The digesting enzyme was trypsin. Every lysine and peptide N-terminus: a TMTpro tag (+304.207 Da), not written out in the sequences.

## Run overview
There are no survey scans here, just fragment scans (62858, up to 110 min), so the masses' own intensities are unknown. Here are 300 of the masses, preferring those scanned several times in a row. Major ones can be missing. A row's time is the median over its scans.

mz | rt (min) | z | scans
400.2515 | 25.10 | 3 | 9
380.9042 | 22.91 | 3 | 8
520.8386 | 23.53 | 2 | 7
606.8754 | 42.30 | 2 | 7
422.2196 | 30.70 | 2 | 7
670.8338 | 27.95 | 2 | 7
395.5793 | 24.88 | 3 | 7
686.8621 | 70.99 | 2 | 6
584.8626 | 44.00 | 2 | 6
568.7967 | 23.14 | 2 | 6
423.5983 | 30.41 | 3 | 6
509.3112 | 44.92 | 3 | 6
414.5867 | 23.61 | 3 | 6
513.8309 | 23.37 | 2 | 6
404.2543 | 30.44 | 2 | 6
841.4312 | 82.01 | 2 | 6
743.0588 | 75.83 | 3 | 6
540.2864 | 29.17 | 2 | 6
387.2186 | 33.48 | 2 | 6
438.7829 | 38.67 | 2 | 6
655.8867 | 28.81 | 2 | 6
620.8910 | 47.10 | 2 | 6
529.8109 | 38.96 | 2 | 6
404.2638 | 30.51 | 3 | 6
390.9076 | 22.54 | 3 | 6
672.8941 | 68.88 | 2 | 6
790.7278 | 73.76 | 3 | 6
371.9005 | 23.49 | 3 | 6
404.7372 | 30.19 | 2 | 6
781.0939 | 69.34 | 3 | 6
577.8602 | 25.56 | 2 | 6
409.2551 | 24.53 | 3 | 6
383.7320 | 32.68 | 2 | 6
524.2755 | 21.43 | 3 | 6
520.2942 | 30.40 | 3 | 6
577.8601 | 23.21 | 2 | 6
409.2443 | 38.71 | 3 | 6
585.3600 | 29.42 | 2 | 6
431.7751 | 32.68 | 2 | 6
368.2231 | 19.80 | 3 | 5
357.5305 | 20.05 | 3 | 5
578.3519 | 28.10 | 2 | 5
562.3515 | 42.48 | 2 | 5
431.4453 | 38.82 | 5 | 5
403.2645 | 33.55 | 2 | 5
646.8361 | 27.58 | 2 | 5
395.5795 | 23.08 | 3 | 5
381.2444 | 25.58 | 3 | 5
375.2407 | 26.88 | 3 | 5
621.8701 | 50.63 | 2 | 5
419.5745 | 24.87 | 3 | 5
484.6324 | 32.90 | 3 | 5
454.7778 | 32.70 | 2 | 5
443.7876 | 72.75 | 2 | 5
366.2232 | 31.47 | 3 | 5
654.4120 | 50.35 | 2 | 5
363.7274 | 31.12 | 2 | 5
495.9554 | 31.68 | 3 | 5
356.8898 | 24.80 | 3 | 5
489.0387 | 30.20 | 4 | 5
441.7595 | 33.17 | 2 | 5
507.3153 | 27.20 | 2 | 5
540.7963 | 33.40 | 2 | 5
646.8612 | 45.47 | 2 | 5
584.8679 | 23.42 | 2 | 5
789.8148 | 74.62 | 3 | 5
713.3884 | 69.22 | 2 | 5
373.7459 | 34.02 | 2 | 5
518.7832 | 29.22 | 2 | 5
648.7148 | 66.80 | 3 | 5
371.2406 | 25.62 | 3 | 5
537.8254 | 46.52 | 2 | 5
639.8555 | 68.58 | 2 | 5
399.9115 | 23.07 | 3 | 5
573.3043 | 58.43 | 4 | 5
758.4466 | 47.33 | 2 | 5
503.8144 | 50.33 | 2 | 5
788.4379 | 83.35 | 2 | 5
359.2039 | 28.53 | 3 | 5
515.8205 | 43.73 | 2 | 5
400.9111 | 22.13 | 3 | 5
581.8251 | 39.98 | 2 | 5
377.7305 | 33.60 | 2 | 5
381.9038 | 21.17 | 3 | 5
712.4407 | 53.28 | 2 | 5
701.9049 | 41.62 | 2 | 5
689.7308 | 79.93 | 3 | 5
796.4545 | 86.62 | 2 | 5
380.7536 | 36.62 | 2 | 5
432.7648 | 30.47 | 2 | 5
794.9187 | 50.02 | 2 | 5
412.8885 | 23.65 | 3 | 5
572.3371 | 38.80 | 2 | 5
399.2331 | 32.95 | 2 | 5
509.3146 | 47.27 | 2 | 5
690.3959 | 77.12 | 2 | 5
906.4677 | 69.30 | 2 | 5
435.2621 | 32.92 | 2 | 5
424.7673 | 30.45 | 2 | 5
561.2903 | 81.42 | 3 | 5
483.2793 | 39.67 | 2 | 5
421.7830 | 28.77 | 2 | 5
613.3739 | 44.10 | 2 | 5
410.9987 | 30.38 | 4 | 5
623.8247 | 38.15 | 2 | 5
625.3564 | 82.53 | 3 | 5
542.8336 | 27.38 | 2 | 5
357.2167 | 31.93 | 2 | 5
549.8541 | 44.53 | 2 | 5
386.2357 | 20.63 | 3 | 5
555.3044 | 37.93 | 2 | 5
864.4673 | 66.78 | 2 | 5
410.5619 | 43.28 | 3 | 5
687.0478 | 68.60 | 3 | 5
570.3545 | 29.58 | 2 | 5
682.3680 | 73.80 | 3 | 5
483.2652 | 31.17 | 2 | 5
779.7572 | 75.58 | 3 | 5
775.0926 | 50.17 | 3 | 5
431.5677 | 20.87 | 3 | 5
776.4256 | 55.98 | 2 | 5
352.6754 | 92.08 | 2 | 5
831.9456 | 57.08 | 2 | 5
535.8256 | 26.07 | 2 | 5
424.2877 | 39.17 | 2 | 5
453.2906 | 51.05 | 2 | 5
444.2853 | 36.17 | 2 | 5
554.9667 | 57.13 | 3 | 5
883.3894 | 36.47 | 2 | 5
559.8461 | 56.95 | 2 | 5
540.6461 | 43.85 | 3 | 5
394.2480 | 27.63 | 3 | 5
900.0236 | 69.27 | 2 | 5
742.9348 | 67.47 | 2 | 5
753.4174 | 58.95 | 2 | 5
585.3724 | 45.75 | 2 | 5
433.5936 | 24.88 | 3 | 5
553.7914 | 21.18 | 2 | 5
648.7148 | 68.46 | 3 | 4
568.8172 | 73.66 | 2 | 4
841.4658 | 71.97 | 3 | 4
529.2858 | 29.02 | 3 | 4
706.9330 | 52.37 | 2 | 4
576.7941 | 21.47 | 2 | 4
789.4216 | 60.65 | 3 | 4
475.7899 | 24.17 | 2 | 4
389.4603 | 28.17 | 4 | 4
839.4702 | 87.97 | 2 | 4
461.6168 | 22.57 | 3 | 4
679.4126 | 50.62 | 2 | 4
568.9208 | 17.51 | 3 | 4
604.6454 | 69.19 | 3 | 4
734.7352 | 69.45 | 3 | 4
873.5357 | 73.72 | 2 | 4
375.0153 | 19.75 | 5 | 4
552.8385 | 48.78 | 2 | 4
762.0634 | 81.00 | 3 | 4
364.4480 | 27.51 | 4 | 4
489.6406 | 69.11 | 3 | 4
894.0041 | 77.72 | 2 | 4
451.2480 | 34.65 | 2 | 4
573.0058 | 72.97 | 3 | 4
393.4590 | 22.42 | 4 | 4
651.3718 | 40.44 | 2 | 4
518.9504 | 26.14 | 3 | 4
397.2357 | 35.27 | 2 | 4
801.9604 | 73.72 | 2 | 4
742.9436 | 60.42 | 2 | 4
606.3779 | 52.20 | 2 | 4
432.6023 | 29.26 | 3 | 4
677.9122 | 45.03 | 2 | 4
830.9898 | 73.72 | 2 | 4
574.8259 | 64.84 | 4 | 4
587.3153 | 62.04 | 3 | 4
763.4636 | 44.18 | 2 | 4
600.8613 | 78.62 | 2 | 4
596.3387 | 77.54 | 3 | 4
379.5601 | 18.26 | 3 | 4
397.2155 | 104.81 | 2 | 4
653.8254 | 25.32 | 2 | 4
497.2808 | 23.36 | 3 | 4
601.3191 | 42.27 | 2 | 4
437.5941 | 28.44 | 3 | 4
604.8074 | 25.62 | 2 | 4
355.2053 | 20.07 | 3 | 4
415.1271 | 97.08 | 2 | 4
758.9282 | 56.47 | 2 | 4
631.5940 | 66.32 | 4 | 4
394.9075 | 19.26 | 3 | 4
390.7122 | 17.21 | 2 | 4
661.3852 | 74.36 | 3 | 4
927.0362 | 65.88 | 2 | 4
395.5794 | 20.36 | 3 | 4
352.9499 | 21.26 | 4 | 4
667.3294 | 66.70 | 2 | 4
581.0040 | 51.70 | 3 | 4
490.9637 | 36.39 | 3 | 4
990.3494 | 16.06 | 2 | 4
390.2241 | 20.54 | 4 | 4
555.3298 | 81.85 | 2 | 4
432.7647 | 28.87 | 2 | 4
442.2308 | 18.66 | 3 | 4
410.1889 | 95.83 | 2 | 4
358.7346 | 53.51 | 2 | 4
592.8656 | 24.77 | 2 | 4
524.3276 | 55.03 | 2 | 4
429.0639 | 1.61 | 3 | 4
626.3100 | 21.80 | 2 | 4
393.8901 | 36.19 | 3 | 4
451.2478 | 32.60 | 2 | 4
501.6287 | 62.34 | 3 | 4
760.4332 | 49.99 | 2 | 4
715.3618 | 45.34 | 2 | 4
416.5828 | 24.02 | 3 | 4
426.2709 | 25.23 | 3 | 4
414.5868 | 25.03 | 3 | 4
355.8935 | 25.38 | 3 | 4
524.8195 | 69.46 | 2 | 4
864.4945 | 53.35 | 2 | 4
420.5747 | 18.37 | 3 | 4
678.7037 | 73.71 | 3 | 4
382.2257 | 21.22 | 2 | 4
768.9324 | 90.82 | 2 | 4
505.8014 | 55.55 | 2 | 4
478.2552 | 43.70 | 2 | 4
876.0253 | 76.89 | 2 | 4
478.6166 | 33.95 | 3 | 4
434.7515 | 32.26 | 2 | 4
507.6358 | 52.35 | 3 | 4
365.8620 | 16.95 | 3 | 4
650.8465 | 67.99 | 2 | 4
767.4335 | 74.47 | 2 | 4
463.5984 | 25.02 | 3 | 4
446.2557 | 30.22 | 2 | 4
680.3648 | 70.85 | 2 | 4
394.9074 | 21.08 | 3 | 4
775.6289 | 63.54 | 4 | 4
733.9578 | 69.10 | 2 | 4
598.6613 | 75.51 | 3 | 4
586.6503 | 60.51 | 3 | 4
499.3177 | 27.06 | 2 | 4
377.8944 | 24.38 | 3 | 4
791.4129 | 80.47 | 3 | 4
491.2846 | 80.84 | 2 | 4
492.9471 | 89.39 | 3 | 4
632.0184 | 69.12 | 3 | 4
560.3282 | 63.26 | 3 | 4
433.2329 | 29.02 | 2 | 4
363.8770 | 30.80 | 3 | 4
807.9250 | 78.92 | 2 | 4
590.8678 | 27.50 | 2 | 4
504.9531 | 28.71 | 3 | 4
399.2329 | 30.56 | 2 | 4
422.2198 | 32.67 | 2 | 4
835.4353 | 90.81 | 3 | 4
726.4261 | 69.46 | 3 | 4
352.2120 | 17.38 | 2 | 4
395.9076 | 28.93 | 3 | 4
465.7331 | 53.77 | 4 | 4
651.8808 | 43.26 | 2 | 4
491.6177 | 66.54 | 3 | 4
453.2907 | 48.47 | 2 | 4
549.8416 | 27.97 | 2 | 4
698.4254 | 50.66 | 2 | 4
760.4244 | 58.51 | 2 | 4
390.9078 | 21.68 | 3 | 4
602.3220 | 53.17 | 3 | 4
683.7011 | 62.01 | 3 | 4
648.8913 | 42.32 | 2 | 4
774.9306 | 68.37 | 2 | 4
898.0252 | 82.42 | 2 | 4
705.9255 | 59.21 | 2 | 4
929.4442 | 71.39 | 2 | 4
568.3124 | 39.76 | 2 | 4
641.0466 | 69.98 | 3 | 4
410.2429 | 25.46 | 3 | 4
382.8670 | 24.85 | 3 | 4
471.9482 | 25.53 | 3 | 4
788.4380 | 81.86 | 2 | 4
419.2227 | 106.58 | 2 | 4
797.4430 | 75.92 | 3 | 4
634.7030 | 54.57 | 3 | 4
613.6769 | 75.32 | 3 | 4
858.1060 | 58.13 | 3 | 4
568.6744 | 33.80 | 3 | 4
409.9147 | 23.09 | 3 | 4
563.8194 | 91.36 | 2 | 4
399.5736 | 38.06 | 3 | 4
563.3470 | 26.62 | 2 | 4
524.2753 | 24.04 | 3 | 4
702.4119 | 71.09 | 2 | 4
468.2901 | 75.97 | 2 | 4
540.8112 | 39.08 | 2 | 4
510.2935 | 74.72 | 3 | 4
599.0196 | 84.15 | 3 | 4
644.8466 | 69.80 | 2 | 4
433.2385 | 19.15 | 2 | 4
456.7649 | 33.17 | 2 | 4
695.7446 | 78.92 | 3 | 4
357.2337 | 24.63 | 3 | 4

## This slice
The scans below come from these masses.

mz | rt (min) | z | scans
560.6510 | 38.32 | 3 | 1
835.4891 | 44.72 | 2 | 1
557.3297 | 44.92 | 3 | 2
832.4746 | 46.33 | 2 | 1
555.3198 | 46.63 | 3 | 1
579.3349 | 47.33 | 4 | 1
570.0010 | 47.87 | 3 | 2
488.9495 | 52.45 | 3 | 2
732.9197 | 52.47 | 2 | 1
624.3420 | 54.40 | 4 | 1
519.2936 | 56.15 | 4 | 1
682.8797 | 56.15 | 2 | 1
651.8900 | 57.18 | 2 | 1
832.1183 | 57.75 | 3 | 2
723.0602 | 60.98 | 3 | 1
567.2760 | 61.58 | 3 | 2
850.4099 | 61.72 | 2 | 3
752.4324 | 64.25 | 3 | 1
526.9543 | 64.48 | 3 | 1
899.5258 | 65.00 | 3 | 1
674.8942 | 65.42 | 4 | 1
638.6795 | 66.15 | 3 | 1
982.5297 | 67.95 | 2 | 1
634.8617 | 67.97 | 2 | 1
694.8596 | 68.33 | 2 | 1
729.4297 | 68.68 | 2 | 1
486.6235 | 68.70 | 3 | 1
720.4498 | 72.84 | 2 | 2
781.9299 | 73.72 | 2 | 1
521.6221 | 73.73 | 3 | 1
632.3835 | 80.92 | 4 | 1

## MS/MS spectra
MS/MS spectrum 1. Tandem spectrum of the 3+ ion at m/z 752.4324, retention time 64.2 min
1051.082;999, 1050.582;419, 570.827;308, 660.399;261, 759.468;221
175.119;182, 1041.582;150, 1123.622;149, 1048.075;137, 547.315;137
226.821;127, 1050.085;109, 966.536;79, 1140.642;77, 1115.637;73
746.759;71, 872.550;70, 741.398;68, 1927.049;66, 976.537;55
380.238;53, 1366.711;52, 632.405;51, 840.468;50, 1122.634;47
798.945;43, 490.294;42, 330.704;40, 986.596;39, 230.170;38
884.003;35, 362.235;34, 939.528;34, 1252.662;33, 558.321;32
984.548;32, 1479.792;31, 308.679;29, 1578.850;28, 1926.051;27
Identified fragments: 175.119 y1, 362.235 b1, 490.294 b2, 547.315 b3, 570.827 y10++, 632.405 a4, 660.399 b4, 741.398 y6-NH3, 746.759 precursor-NH3+++, 759.468 b5, 840.468 y7-NH3, 872.550 b6, 939.528 y8-NH3, 986.596 b7, 1115.637 b8, 1122.634 y10-H2O, 1123.622 y10-NH3, 1140.642 y10, 1252.662 y11-NH3, 1366.711 y12-NH3, 1479.792 y13-NH3, 1578.850 y14-NH3
Best candidate: GQGIVLNEPSVVAIRQDR
Posterior probability: 99%

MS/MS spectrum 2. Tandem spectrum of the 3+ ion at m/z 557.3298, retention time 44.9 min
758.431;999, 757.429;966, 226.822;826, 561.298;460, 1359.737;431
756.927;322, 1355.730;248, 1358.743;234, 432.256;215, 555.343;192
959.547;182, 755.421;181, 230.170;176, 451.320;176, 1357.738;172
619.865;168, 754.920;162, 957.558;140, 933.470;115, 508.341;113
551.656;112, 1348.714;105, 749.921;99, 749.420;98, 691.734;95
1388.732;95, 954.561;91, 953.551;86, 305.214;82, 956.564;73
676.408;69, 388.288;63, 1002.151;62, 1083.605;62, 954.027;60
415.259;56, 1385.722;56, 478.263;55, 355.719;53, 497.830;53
Identified fragments: 305.214 tag ion, 432.256 y4, 497.830 b4++, 551.656 precursor-NH3+++, 555.343 b5++, 561.298 y5, 619.865 b6++, 676.408 b7++, 933.470 y9
Best candidate: KGTVDELGSR
Posterior probability: 98%

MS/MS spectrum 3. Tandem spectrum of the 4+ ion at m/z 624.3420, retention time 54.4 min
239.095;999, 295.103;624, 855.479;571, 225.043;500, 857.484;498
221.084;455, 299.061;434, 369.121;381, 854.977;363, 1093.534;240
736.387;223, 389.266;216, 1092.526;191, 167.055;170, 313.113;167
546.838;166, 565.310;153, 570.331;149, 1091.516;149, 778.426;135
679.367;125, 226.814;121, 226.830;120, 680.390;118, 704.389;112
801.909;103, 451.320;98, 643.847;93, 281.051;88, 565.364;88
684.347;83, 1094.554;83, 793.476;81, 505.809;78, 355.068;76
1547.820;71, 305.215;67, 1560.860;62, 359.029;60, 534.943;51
Identified fragments: 305.215 tag ion, 451.320 y1, 505.809 b4++, 565.364 y2, 570.331 b5++, 643.847 b6++, 679.367 b7++, 680.390 y3, 736.387 b8++, 793.476 y4, 801.909 b9++
Best candidate: KGTDEM[Oxidation]ANMVIDNK
Posterior probability: 99%

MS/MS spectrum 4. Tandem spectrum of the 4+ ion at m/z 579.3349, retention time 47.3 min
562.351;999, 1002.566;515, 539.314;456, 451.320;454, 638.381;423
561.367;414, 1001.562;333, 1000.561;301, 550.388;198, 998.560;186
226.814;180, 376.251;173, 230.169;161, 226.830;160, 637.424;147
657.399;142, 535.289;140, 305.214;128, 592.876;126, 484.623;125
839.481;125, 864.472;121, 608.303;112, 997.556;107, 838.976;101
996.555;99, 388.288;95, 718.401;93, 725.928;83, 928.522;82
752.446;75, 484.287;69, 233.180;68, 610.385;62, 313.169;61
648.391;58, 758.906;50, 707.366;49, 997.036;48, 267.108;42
Identified fragments: 305.214 tag ion, 376.251 b1, 451.320 y1, 484.287 y7+++, 539.314 b2, 550.388 y2, 592.876 y5++, 610.385 a3, 637.424 y3, 638.381 b3, 648.391 y6-H2O++, 657.399 y6++, 725.928 y7++, 752.446 y4, 838.976 y9++, 839.481 y9++ 13C, 864.472 b5
Best candidate: AYVPEHEKDSVK
Posterior probability: 99%

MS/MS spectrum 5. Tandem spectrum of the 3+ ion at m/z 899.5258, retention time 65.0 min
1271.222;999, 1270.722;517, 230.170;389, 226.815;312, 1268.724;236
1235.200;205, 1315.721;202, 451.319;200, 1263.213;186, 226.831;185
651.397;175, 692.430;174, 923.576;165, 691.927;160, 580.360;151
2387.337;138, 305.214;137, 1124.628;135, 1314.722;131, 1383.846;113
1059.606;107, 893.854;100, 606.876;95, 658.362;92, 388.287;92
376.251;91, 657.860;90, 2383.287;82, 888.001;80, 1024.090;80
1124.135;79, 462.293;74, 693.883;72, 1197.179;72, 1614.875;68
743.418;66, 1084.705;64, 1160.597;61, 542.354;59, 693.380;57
Identified fragments: 305.214 tag ion, 376.251 b1, 451.319 y1, 462.293 b3++, 542.354 y4++, 580.360 y2, 606.876 y5++, 651.397 y3, 657.860 b6++, 658.362 b6++ 13C, 691.927 y7++, 692.430 y7++ 13C, 693.380 b7++, 693.883 b7++ 13C, 893.854 precursor-NH3+++, 923.576 b3, 1314.722 b6, 1315.721 b6 13C
Best candidate: AKDFEDAVEKAEK
Posterior probability: 99%

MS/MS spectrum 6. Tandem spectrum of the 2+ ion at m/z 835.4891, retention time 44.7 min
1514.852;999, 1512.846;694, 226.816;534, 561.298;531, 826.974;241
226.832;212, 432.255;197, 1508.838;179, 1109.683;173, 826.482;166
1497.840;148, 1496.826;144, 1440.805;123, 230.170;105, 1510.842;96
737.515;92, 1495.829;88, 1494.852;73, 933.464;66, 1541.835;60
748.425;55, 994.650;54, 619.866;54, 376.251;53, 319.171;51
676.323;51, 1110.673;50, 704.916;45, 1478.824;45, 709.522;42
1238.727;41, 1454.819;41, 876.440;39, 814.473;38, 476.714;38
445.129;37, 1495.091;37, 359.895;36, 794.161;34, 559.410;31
Same neutral mass as scan 2, at another charge and at about the same time. The peaks in common include that scan's b6++, y4, y5 and y9.
Identified fragments: 319.171 y3, 432.255 y4, 561.298 y5, 619.866 b6++, 676.323 y6, 704.916 b8++, 709.522 a1, 737.515 b1, 748.425 b9++, 826.482 precursor-H2O++, 826.974 precursor-NH3++, 876.440 y8, 933.464 y9, 994.650 b4, 1109.683 b5, 1238.727 b6, 1478.824 b9-NH3
Best candidate: KGTVDELGSR
Posterior probability: 99%

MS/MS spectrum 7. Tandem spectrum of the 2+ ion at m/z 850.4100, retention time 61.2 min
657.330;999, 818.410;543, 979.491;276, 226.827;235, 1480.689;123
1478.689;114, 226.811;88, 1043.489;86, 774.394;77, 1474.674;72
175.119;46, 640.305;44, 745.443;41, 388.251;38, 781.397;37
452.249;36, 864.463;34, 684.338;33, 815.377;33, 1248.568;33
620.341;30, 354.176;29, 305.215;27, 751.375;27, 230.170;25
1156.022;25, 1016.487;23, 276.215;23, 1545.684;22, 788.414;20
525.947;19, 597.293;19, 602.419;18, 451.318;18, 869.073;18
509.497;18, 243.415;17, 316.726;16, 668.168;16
Identified fragments: 175.119 y1, 305.215 tag ion, 354.176 int(PANA), 452.249 b1, 620.341 b3-CH4SO, 640.305 y6-NH3, 657.330 y6, 684.338 b3, 751.375 b4-CH4SO, 815.377 b4, 818.410 precursor-CH4SO++, 864.463 b5-CH4SO, 979.491 b6-CH4SO, 1016.487 y9, 1043.489 b6, 1248.568 y11
Best candidate: M[Oxidation]MTMLDPANAER
Posterior probability: 90%

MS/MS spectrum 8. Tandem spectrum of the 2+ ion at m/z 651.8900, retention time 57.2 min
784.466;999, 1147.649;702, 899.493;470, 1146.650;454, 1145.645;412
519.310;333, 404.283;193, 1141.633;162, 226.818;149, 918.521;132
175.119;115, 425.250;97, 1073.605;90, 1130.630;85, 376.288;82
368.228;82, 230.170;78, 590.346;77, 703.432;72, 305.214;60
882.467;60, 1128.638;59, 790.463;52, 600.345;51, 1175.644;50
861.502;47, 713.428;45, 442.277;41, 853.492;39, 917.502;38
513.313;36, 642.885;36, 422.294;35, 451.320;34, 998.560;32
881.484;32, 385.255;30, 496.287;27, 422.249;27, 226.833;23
Identified fragments: 175.119 y1, 305.214 tag ion, 368.228 y3-NH3, 376.288 a1, 385.255 y3, 404.283 b1, 425.250 y4-NH3, 442.277 y4, 496.287 y5-NH3, 513.313 y5, 519.310 b2, 590.346 b3, 600.345 y6, 642.885 precursor-H2O++, 703.432 b4, 713.428 y7, 784.466 y8, 790.463 b5, 861.502 b6, 881.484 y9-H2O, 882.467 y9-NH3, 899.493 y9, 918.521 b7
Best candidate: VN[Deamidated]AISAGPIR
Posterior probability: 99%

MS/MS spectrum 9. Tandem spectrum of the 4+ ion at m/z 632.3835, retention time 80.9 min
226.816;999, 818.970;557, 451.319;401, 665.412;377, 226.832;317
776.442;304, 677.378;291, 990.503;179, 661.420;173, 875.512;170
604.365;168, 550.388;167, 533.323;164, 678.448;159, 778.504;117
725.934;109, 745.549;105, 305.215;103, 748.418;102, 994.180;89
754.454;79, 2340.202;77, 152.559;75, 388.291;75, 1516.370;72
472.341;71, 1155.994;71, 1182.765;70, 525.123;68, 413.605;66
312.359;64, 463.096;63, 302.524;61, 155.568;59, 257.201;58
Identified fragments: nothing assigned
Best candidate: no peptide assigned

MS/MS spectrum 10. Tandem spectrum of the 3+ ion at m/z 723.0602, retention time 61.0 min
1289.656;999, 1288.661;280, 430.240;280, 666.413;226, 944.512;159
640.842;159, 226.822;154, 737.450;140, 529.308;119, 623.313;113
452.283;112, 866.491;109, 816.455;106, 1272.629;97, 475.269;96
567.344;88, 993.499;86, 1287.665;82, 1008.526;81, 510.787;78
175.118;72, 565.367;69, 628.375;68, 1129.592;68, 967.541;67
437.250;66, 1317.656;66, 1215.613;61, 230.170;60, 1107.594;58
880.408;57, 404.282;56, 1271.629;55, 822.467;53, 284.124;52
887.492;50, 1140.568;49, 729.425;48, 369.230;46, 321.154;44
Identified fragments: 404.282 b1, 430.240 y4, 529.308 y5, 567.344 b2, 628.375 y6, 666.413 b3, 729.425 y7, 737.450 b4, 816.455 y8, 866.491 b5, 887.492 y9, 944.512 y10, 967.541 b6, 1129.592 y12
Best candidate: VYVAETAGQGASTVVPSRA
Posterior probability: 99%
Probably mixed in: FIQEGEVYR/2 at m/z 722.89, with 175.118 y1, 437.250 y3, 565.367 b2, 623.313 y5, 822.467 b4, 880.408 y7, 993.499 y8, 1008.526 b6, 1107.594 b7

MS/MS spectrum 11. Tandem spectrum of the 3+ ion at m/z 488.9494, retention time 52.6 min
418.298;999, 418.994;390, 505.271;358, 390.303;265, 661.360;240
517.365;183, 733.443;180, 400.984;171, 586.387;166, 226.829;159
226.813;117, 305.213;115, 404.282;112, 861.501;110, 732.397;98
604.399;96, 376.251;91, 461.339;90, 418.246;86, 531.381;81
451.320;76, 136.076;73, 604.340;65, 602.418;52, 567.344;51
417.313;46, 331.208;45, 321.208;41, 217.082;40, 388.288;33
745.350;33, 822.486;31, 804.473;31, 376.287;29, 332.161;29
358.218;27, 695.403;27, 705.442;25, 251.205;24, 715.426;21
Identified fragments: 217.082 int(SE), 305.213 tag ion, 331.208 y3, 390.303 a1, 418.298 b1, 505.271 y5, 517.365 b2, 586.387 b3-H2O, 604.340 y6, 604.399 b3, 661.360 y7, 705.442 a4, 715.426 b4-H2O, 732.397 y8, 733.443 b4, 804.473 b5, 861.501 b6
Best candidate: IVSEAGVSSGVR
Posterior probability: 99%

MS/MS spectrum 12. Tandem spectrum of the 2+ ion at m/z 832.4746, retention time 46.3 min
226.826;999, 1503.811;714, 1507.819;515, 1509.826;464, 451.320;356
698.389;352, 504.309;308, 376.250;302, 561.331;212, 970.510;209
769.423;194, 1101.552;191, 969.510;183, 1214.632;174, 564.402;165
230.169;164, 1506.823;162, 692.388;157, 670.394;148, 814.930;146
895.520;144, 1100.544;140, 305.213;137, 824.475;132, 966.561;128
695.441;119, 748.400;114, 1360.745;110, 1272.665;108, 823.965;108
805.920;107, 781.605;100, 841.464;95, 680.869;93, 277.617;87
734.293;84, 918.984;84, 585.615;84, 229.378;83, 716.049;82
Identified fragments: 305.213 tag ion, 376.250 b1, 451.320 y1, 504.309 b2, 561.331 b3, 564.402 y2, 670.394 a4, 695.441 y3, 698.389 b4, 769.423 b5, 823.965 precursor-NH3++, 824.475 y4, 895.520 y5, 966.561 y6, 969.510 b7, 970.510 b7 13C, 1100.544 b8, 1101.552 b8 13C
Best candidate: AQGHAAEMLK
Posterior probability: 99%

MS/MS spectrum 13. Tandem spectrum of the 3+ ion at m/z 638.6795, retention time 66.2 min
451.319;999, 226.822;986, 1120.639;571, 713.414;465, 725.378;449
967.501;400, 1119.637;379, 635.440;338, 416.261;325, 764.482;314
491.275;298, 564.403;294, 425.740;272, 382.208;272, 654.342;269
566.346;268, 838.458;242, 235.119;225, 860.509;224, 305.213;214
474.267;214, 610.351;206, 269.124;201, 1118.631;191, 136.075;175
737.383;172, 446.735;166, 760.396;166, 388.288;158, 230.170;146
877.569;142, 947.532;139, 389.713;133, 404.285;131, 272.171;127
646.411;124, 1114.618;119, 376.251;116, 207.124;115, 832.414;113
Identified fragments: 136.075 imm Y, 305.213 tag ion, 376.251 b1, 425.740 y4++, 451.319 y1, 474.267 y5++, 566.346 y2, 654.342 b3, 713.414 y3, 725.378 b4, 838.458 b5, 947.532 y5, 967.501 b6
Best candidate: AYDALEPHFDK
Posterior probability: 98%

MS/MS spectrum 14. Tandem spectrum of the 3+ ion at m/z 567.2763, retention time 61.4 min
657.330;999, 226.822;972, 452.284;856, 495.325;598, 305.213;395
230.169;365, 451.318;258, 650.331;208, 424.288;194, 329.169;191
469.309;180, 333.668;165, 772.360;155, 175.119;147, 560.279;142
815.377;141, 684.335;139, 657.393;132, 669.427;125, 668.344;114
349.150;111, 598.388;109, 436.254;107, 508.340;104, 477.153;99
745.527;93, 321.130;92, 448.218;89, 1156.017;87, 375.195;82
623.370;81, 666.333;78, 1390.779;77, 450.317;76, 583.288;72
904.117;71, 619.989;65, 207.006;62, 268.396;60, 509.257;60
The same neutral mass as scan 7, in a different charge state and at about the same time. A modification may sit on another residue here, which would move the fragments between the two sites. The peaks in common include scan 7's b3, b4, y1 and y6.
Identified fragments: 175.119 y1, 305.213 tag ion, 329.169 y6++, 375.195 y3, 436.254 b1, 560.279 y5, 583.288 b2, 657.330 y6, 666.333 b3-H2O, 684.335 b3, 772.360 y7, 815.377 b4
Best candidate: MM[Oxidation]TMLDPANAER
Posterior probability: 85%
Alternatives: MMTM[Oxidation]LDPANAER (confidence 10%)

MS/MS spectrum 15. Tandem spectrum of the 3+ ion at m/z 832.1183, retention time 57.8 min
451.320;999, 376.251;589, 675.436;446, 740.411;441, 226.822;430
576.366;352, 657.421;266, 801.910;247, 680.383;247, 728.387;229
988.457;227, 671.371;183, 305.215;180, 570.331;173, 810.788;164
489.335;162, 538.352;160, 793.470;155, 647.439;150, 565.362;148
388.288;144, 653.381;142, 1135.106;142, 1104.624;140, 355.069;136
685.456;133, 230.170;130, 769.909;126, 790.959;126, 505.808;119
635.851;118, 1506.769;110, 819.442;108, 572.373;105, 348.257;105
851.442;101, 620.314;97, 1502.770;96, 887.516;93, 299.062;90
The same neutral mass as scan 3, in a different charge state, but 3 min later. A modification may sit on another residue here, which would move the fragments between the two sites. Shared peaks include scan 3's b4++, b5++, b9++, y1, y2, y3 and y4.
Identified fragments: 305.215 tag ion, 451.320 y1, 505.808 b4++, 565.362 y2, 570.331 b5++, 635.851 b6++, 671.371 b7++, 680.383 y3, 728.387 b8++, 793.470 y4, 801.910 b9++, 810.788 precursor-CH4SO+++, 851.442 b10++
Best candidate: KGTDEMANM[Oxidation]VIDNK
Posterior probability: 99%

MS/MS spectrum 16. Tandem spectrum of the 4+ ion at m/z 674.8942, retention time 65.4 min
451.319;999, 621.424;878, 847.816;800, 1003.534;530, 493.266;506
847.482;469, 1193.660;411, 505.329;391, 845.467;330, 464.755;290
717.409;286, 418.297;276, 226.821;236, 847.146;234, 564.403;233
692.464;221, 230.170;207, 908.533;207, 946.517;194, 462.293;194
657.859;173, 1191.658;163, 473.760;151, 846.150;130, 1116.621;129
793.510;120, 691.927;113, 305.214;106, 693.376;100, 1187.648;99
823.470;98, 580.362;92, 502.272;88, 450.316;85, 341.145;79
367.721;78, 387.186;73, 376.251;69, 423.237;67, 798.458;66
Same neutral mass as scan 5, at another charge and at about the same time. Recurring here: scan 5's b1, b3++, b6++, b7++, y1, y2 and y7++.
Identified fragments: 305.214 tag ion, 376.251 b1, 451.319 y1, 462.293 b3++, 580.362 y2, 657.859 b6++, 691.927 y7++, 693.376 b7++
Best candidate: AKDFEDAVEKAEK
Posterior probability: 99%
Probably mixed in: ISPDQTGIDTAGIK/3 at m/z 675.39, with 505.329 b2, 564.403 y2, 621.424 y3, 692.464 y4, 717.409 b4, 793.510 y5, 845.467 b5, 908.533 y6, 946.517 b6, 1003.534 b7, 1116.621 b8

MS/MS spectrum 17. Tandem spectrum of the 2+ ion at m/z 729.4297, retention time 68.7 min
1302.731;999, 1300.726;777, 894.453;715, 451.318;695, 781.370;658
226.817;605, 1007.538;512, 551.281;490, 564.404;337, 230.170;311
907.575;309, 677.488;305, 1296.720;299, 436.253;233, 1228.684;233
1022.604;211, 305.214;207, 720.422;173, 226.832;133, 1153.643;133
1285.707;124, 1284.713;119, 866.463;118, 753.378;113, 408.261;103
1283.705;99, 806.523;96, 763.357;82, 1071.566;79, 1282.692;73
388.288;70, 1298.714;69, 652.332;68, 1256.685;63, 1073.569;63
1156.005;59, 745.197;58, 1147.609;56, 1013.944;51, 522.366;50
Identified fragments: 305.214 tag ion, 408.261 a1, 436.253 b1, 451.318 y1, 551.281 b2, 564.404 y2, 652.332 b3, 677.488 y3, 720.422 precursor-H2O++, 753.378 a4, 763.357 b4-H2O, 781.370 b4, 806.523 y4, 866.463 a5, 894.453 b5, 907.575 y5, 1007.538 b6, 1022.604 y6
Best candidate: MDTELLK
Posterior probability: 99%

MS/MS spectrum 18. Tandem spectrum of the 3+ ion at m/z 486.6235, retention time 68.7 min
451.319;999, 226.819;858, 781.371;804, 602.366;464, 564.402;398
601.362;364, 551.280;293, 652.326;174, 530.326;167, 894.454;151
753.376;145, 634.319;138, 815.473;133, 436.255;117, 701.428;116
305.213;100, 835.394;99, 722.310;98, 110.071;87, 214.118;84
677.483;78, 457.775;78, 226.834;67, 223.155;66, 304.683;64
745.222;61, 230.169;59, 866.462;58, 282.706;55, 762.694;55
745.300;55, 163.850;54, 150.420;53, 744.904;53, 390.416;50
The same neutral mass as scan 17, at another charge and at about the same time. Recurring here: scan 17's b1, b2, b3, b4, b5, y1, y2 and y3.
Identified fragments: 282.706 y2++, 305.213 tag ion, 436.255 b1, 451.319 y1, 551.280 b2, 564.402 y2, 634.319 b3-H2O, 652.326 b3, 677.483 y3, 753.376 a4, 781.371 b4, 866.462 a5, 894.454 b5
Best candidate: MDTELLK
Posterior probability: 99%

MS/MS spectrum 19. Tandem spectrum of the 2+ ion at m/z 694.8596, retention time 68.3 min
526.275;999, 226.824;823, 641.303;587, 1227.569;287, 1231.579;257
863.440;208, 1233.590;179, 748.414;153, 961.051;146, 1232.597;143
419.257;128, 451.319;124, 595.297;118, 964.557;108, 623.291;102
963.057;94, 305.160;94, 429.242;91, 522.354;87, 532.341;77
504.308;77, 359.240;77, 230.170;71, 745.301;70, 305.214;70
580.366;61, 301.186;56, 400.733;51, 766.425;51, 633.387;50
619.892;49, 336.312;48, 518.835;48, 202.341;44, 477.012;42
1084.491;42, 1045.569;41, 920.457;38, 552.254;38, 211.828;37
Identified fragments: 305.160 y2-NH3, 305.214 tag ion, 419.257 b1, 526.275 y4, 532.341 b2, 633.387 b3, 641.303 y5, 748.414 b4, 863.440 b5, 920.457 b6
Best candidate: NLTDN[Deamidated]GFFR
Posterior probability: 99%

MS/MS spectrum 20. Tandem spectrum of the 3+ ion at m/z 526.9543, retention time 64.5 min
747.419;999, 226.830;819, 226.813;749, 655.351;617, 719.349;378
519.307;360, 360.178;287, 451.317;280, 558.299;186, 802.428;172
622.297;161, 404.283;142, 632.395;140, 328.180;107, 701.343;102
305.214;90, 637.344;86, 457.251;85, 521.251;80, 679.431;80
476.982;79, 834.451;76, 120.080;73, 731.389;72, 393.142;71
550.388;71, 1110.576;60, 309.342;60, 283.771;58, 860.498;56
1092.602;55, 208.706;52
Identified fragments: 305.214 tag ion, 328.180 y6-CH4SO++, 360.178 y6++, 404.283 b1, 457.251 y4-CH4SO, 519.307 b2, 521.251 y4, 558.299 y5-CH4SO, 622.297 y5, 632.395 b3, 655.351 y6-CH4SO, 701.343 y6-H2O, 719.349 y6, 747.419 b4, 860.498 b5
Best candidate: VDLDLPTM[Oxidation]QAR
Posterior probability: 99%

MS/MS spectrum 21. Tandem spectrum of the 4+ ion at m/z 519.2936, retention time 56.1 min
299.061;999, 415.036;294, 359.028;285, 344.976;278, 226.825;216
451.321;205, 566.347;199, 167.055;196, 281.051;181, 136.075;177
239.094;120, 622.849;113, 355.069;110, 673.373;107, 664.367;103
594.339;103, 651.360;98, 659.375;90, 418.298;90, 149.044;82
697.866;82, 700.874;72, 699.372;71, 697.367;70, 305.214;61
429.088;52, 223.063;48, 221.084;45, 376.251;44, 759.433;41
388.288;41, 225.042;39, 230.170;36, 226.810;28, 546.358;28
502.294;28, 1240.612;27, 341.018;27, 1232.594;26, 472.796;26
Identified fragments: 136.075 imm Y, 305.214 tag ion, 376.251 b1, 451.321 y1, 472.796 b6++, 546.358 b3, 566.347 y2, 594.339 b8++, 622.849 b9++, 664.367 b10-H2O++, 673.373 b10++
Best candidate: ALGELRQDGTYDK
Posterior probability: 90%

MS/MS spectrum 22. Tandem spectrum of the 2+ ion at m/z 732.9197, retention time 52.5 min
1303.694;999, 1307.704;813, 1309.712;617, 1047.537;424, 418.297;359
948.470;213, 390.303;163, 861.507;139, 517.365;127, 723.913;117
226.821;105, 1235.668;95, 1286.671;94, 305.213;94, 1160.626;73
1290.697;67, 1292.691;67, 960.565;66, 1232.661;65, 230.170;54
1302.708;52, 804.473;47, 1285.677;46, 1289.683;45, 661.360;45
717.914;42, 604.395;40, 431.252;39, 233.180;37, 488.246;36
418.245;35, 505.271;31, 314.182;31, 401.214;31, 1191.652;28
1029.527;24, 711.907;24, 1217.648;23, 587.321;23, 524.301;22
The same neutral mass as scan 11, at another charge and at about the same time. The peaks in common include scan 11's b1, b2, b3, b5, y5 and y7.
Identified fragments: 305.213 tag ion, 314.182 y3-NH3, 390.303 a1, 401.214 y4-NH3, 418.245 y4, 418.297 b1, 488.246 y5-NH3, 505.271 y5, 517.365 b2, 604.395 b3, 661.360 y7, 723.913 precursor-H2O++, 804.473 b5, 948.470 y10, 960.565 b7, 1029.527 y11-H2O, 1047.537 y11, 1191.652 b10
Best candidate: IVSEAGVSSGVR
Posterior probability: 99%

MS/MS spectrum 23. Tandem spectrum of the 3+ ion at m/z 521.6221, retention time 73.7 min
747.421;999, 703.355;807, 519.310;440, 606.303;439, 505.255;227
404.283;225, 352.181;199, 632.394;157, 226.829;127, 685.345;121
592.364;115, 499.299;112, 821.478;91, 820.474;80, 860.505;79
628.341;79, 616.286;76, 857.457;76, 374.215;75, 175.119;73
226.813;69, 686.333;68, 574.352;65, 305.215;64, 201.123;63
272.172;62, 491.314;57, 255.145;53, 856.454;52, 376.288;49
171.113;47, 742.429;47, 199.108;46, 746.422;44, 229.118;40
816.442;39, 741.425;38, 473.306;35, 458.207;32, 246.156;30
Relative to scan 20, this peptide measures about 16.00 Da lighter. The peaks in common include scan 20's b1, b2, b3, b4 and b5. Moved by the same mass, divided by the ion's charge: that scan's y4 to 505.255, y5 to 606.303, y6 to 703.355, y6++ to 352.181.
Identified fragments: 171.113 int(PT-CO), 175.119 y1, 199.108 int(PT), 201.123 int(DL-CO), 229.118 int(DL), 246.156 y2, 305.215 tag ion, 352.181 y6++, 374.215 y3, 376.288 a1, 404.283 b1, 458.207 int(PTMQ), 491.314 a2, 505.255 y4, 519.310 b2, 606.303 y5, 632.394 b3, 685.345 y6-H2O, 686.333 y6-NH3, 703.355 y6, 747.421 b4, 816.442 y7, 860.505 b5
Best candidate: VDLDLPTMQAR
Posterior probability: 99%
Probably mixed in: VSTLDLENLPR/3 at m/z 520.97, with 272.172 y2, 499.299 y4, 592.364 b3, 628.341 y5, 741.425 y6, 820.474 b5, 856.454 y7

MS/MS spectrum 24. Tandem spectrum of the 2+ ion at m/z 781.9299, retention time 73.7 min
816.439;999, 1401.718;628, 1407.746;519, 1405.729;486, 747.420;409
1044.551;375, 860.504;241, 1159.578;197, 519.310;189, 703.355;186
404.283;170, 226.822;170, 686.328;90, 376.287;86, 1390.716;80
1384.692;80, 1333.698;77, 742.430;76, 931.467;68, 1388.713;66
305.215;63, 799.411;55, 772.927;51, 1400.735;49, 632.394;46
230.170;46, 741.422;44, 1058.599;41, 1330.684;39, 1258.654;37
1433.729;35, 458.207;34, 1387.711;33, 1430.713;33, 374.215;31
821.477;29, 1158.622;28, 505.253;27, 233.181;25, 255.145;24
Same neutral mass as scan 23, at another charge and at about the same time. Recurring here: that scan's b2, b3, b4, b5, y3, y4, y6 and y7.
Identified fragments: 305.215 tag ion, 374.215 y3, 376.287 a1, 404.283 b1, 458.207 int(PTMQ), 505.253 y4, 519.310 b2, 632.394 b3, 686.328 y6-NH3, 703.355 y6, 747.420 b4, 772.927 precursor-H2O++, 799.411 y7-NH3, 816.439 y7, 860.504 b5, 931.467 y8, 1044.551 y9, 1058.599 b7, 1159.578 y10
Best candidate: VDLDLPTMQAR
Posterior probability: 99%

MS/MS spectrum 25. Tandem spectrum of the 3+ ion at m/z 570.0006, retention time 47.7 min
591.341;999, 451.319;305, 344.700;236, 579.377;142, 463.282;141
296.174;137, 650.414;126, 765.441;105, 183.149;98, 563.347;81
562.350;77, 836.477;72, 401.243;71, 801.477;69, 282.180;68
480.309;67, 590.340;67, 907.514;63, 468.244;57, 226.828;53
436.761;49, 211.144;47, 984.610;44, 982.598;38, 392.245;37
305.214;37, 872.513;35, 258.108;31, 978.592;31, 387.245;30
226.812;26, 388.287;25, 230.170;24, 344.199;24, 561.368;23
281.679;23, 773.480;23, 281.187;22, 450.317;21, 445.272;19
Identified fragments: 183.149 int(PL-CO), 211.144 int(PL), 258.108 int(AAD), 281.679 y2-NH3++, 282.180 int(PLA), 305.214 tag ion, 392.245 b1, 445.272 b2-H2O, 451.319 y1, 463.282 b2, 468.244 int(PLAAD), 561.368 y2-H2O, 562.350 y2-NH3, 563.347 a3, 579.377 y2, 591.341 b3, 650.414 y3, 765.441 y4, 773.480 a5, 801.477 b5, 836.477 y5, 872.513 b6, 907.514 y6
Best candidate: SAQPLAADAQK
Posterior probability: 99%

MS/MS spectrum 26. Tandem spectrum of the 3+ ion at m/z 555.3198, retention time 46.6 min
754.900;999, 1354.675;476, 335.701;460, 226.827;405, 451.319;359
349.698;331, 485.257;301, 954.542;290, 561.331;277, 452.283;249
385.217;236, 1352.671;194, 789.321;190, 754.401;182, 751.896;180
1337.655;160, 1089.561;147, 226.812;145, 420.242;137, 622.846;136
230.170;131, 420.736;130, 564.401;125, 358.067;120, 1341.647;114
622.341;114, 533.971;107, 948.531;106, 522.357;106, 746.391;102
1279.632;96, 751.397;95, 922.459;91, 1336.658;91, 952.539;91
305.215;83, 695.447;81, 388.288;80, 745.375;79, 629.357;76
Same neutral mass as scan 12, at another charge and at about the same time. Shared peaks include scan 12's b3, y1, y2 and y3.
Identified fragments: 305.215 tag ion, 349.698 b4++, 385.217 b5++, 420.736 b6++, 451.319 y1, 485.257 b7++, 561.331 b3, 564.401 y2, 695.447 y3
Best candidate: AQGHAAEMLK
Posterior probability: 99%

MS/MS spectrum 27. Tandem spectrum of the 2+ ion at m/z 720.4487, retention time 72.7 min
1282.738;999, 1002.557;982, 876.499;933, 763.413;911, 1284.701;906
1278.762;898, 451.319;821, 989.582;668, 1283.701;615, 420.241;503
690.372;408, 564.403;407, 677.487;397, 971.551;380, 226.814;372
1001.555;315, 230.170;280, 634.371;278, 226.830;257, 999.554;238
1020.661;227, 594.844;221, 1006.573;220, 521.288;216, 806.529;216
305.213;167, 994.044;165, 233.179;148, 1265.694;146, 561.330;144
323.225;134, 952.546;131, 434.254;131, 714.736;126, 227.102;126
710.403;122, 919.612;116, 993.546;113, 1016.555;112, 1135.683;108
Identified fragments: 305.213 tag ion, 420.241 b1, 451.319 y1, 521.288 b2, 564.403 y2, 634.371 b3, 677.487 y3, 763.413 b4, 806.529 y4, 876.499 b5, 919.612 y5, 989.582 b6, 1020.661 y6
Best candidate: DTIEILK
Posterior probability: 65%
Alternatives: DTLELIK (confidence 35%)

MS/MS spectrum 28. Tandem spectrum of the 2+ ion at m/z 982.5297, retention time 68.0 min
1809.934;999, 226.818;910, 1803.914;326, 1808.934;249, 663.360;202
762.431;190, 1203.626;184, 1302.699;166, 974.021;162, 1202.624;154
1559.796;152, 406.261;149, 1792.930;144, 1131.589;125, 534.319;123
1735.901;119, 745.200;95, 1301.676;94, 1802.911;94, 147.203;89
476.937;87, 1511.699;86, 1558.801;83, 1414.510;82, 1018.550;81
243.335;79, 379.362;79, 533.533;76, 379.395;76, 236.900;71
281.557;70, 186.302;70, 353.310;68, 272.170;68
Identified fragments: 272.170 y2, 406.261 b1, 534.319 b2, 663.360 b3, 762.431 b4, 974.021 precursor-NH3++, 1018.550 b7, 1131.589 y11, 1202.624 y12, 1203.626 y12 13C, 1558.801 y15, 1559.796 y15 13C
Best candidate: TQEVANAASQVAAFPR
Posterior probability: 90%

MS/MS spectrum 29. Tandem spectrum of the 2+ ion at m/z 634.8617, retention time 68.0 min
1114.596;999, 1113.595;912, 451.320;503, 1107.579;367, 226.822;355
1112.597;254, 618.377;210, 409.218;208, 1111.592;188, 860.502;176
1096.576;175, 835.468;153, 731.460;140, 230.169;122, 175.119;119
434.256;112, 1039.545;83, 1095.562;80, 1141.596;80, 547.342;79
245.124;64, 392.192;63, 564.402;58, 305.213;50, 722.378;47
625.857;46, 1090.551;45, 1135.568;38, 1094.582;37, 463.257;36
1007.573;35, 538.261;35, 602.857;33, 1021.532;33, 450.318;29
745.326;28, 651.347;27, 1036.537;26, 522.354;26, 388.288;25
Identified fragments: 175.119 y1, 245.124 y2-NH3, 305.213 tag ion, 392.192 y3-NH3, 409.218 y3, 434.256 b1, 538.261 y4, 547.342 b2, 618.377 b3, 625.857 precursor-H2O++, 651.347 y5, 722.378 y6, 731.460 b4, 835.468 y7, 860.502 b5, 1007.573 b6
Best candidate: ELAIEFSR
Posterior probability: 99%

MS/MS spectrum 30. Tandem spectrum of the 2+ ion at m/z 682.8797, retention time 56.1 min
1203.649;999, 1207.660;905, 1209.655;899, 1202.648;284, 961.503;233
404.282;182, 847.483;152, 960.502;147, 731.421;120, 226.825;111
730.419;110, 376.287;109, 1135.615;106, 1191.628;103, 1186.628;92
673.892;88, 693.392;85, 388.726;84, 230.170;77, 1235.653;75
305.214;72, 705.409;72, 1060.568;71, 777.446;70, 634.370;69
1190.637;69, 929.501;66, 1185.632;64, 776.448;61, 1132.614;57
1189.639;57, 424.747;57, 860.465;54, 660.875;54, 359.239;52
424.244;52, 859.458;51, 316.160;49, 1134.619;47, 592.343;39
Identified fragments: 305.214 tag ion, 359.239 y3, 592.343 b3, 693.392 b4, 859.458 b6-H2O, 860.465 b6-H2O 13C, 929.501 y9, 1190.637 b9
Best candidate: MGVTPSEALR
Posterior probability: 90%
Probably mixed in: VTEAAALASAR/2 at m/z 682.40, with 634.370 b3, 705.409 b4, 730.419 y8, 776.448 b5, 847.483 b6, 960.502 y10

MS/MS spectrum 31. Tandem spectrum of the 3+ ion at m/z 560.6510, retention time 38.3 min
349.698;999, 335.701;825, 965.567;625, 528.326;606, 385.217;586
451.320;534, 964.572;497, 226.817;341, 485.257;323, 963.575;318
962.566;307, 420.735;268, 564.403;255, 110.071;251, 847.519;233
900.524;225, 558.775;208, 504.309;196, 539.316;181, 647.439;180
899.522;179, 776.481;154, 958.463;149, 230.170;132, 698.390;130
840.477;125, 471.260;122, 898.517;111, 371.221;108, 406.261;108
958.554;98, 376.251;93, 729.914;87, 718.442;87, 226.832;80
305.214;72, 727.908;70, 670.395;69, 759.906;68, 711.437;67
Against scan 26, the neutral mass is about 15.99 Da heavier. Shared peaks include that scan's b4++, b5++, b6++, b7++, y1 and y2. Shifted by that mass: scan 26's y3 to 711.437.
Identified fragments: 110.071 imm H, 305.214 tag ion, 349.698 b4++, 376.251 b1, 385.217 b5++, 420.735 b6++, 451.320 y1, 485.257 b7++, 504.309 b2, 539.316 precursor-CH4SO+++, 558.775 b8++, 564.403 y2, 647.439 y3-CH4SO, 670.395 a4, 698.390 b4, 711.437 y3, 776.481 y4-CH4SO, 840.477 precursor++, 847.519 y5-CH4SO
Best candidate: AQGHAAEM[Oxidation]LK
Posterior probability: 99%

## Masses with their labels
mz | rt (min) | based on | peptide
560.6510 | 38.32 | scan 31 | AQGHAAEM[Oxidation]LK
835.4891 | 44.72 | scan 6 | KGTVDELGSR
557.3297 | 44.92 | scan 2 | KGTVDELGSR
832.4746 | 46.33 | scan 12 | AQGHAAEMLK
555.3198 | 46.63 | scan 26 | AQGHAAEMLK
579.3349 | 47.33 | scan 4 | AYVPEHEKDSVK
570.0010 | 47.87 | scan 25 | SAQPLAADAQK
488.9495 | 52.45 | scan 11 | IVSEAGVSSGVR
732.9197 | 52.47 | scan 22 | IVSEAGVSSGVR
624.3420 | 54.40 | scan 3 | KGTDEM[Oxidation]ANMVIDNK
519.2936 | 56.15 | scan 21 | ALGELRQDGTYDK
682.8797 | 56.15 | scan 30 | MGVTPSEALR
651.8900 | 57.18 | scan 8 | VN[Deamidated]AISAGPIR
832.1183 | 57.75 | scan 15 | KGTDEMANM[Oxidation]VIDNK
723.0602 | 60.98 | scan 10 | VYVAETAGQGASTVVPSRA
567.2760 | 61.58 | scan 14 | MM[Oxidation]TMLDPANAER (site uncertain)
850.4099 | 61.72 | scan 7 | M[Oxidation]MTMLDPANAER
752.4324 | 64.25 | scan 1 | GQGIVLNEPSVVAIRQDR
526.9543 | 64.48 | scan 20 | VDLDLPTM[Oxidation]QAR
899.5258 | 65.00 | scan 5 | AKDFEDAVEKAEK
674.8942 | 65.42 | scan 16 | AKDFEDAVEKAEK
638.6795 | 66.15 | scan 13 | AYDALEPHFDK
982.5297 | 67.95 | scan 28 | TQEVANAASQVAAFPR
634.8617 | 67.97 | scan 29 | ELAIEFSR
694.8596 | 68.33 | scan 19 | NLTDN[Deamidated]GFFR
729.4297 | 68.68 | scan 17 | MDTELLK
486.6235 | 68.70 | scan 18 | MDTELLK
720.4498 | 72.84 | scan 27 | DTIEILK (I or L uncertain)
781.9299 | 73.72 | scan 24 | VDLDLPTMQAR
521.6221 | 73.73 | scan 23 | VDLDLPTMQAR
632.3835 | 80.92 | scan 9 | unassigned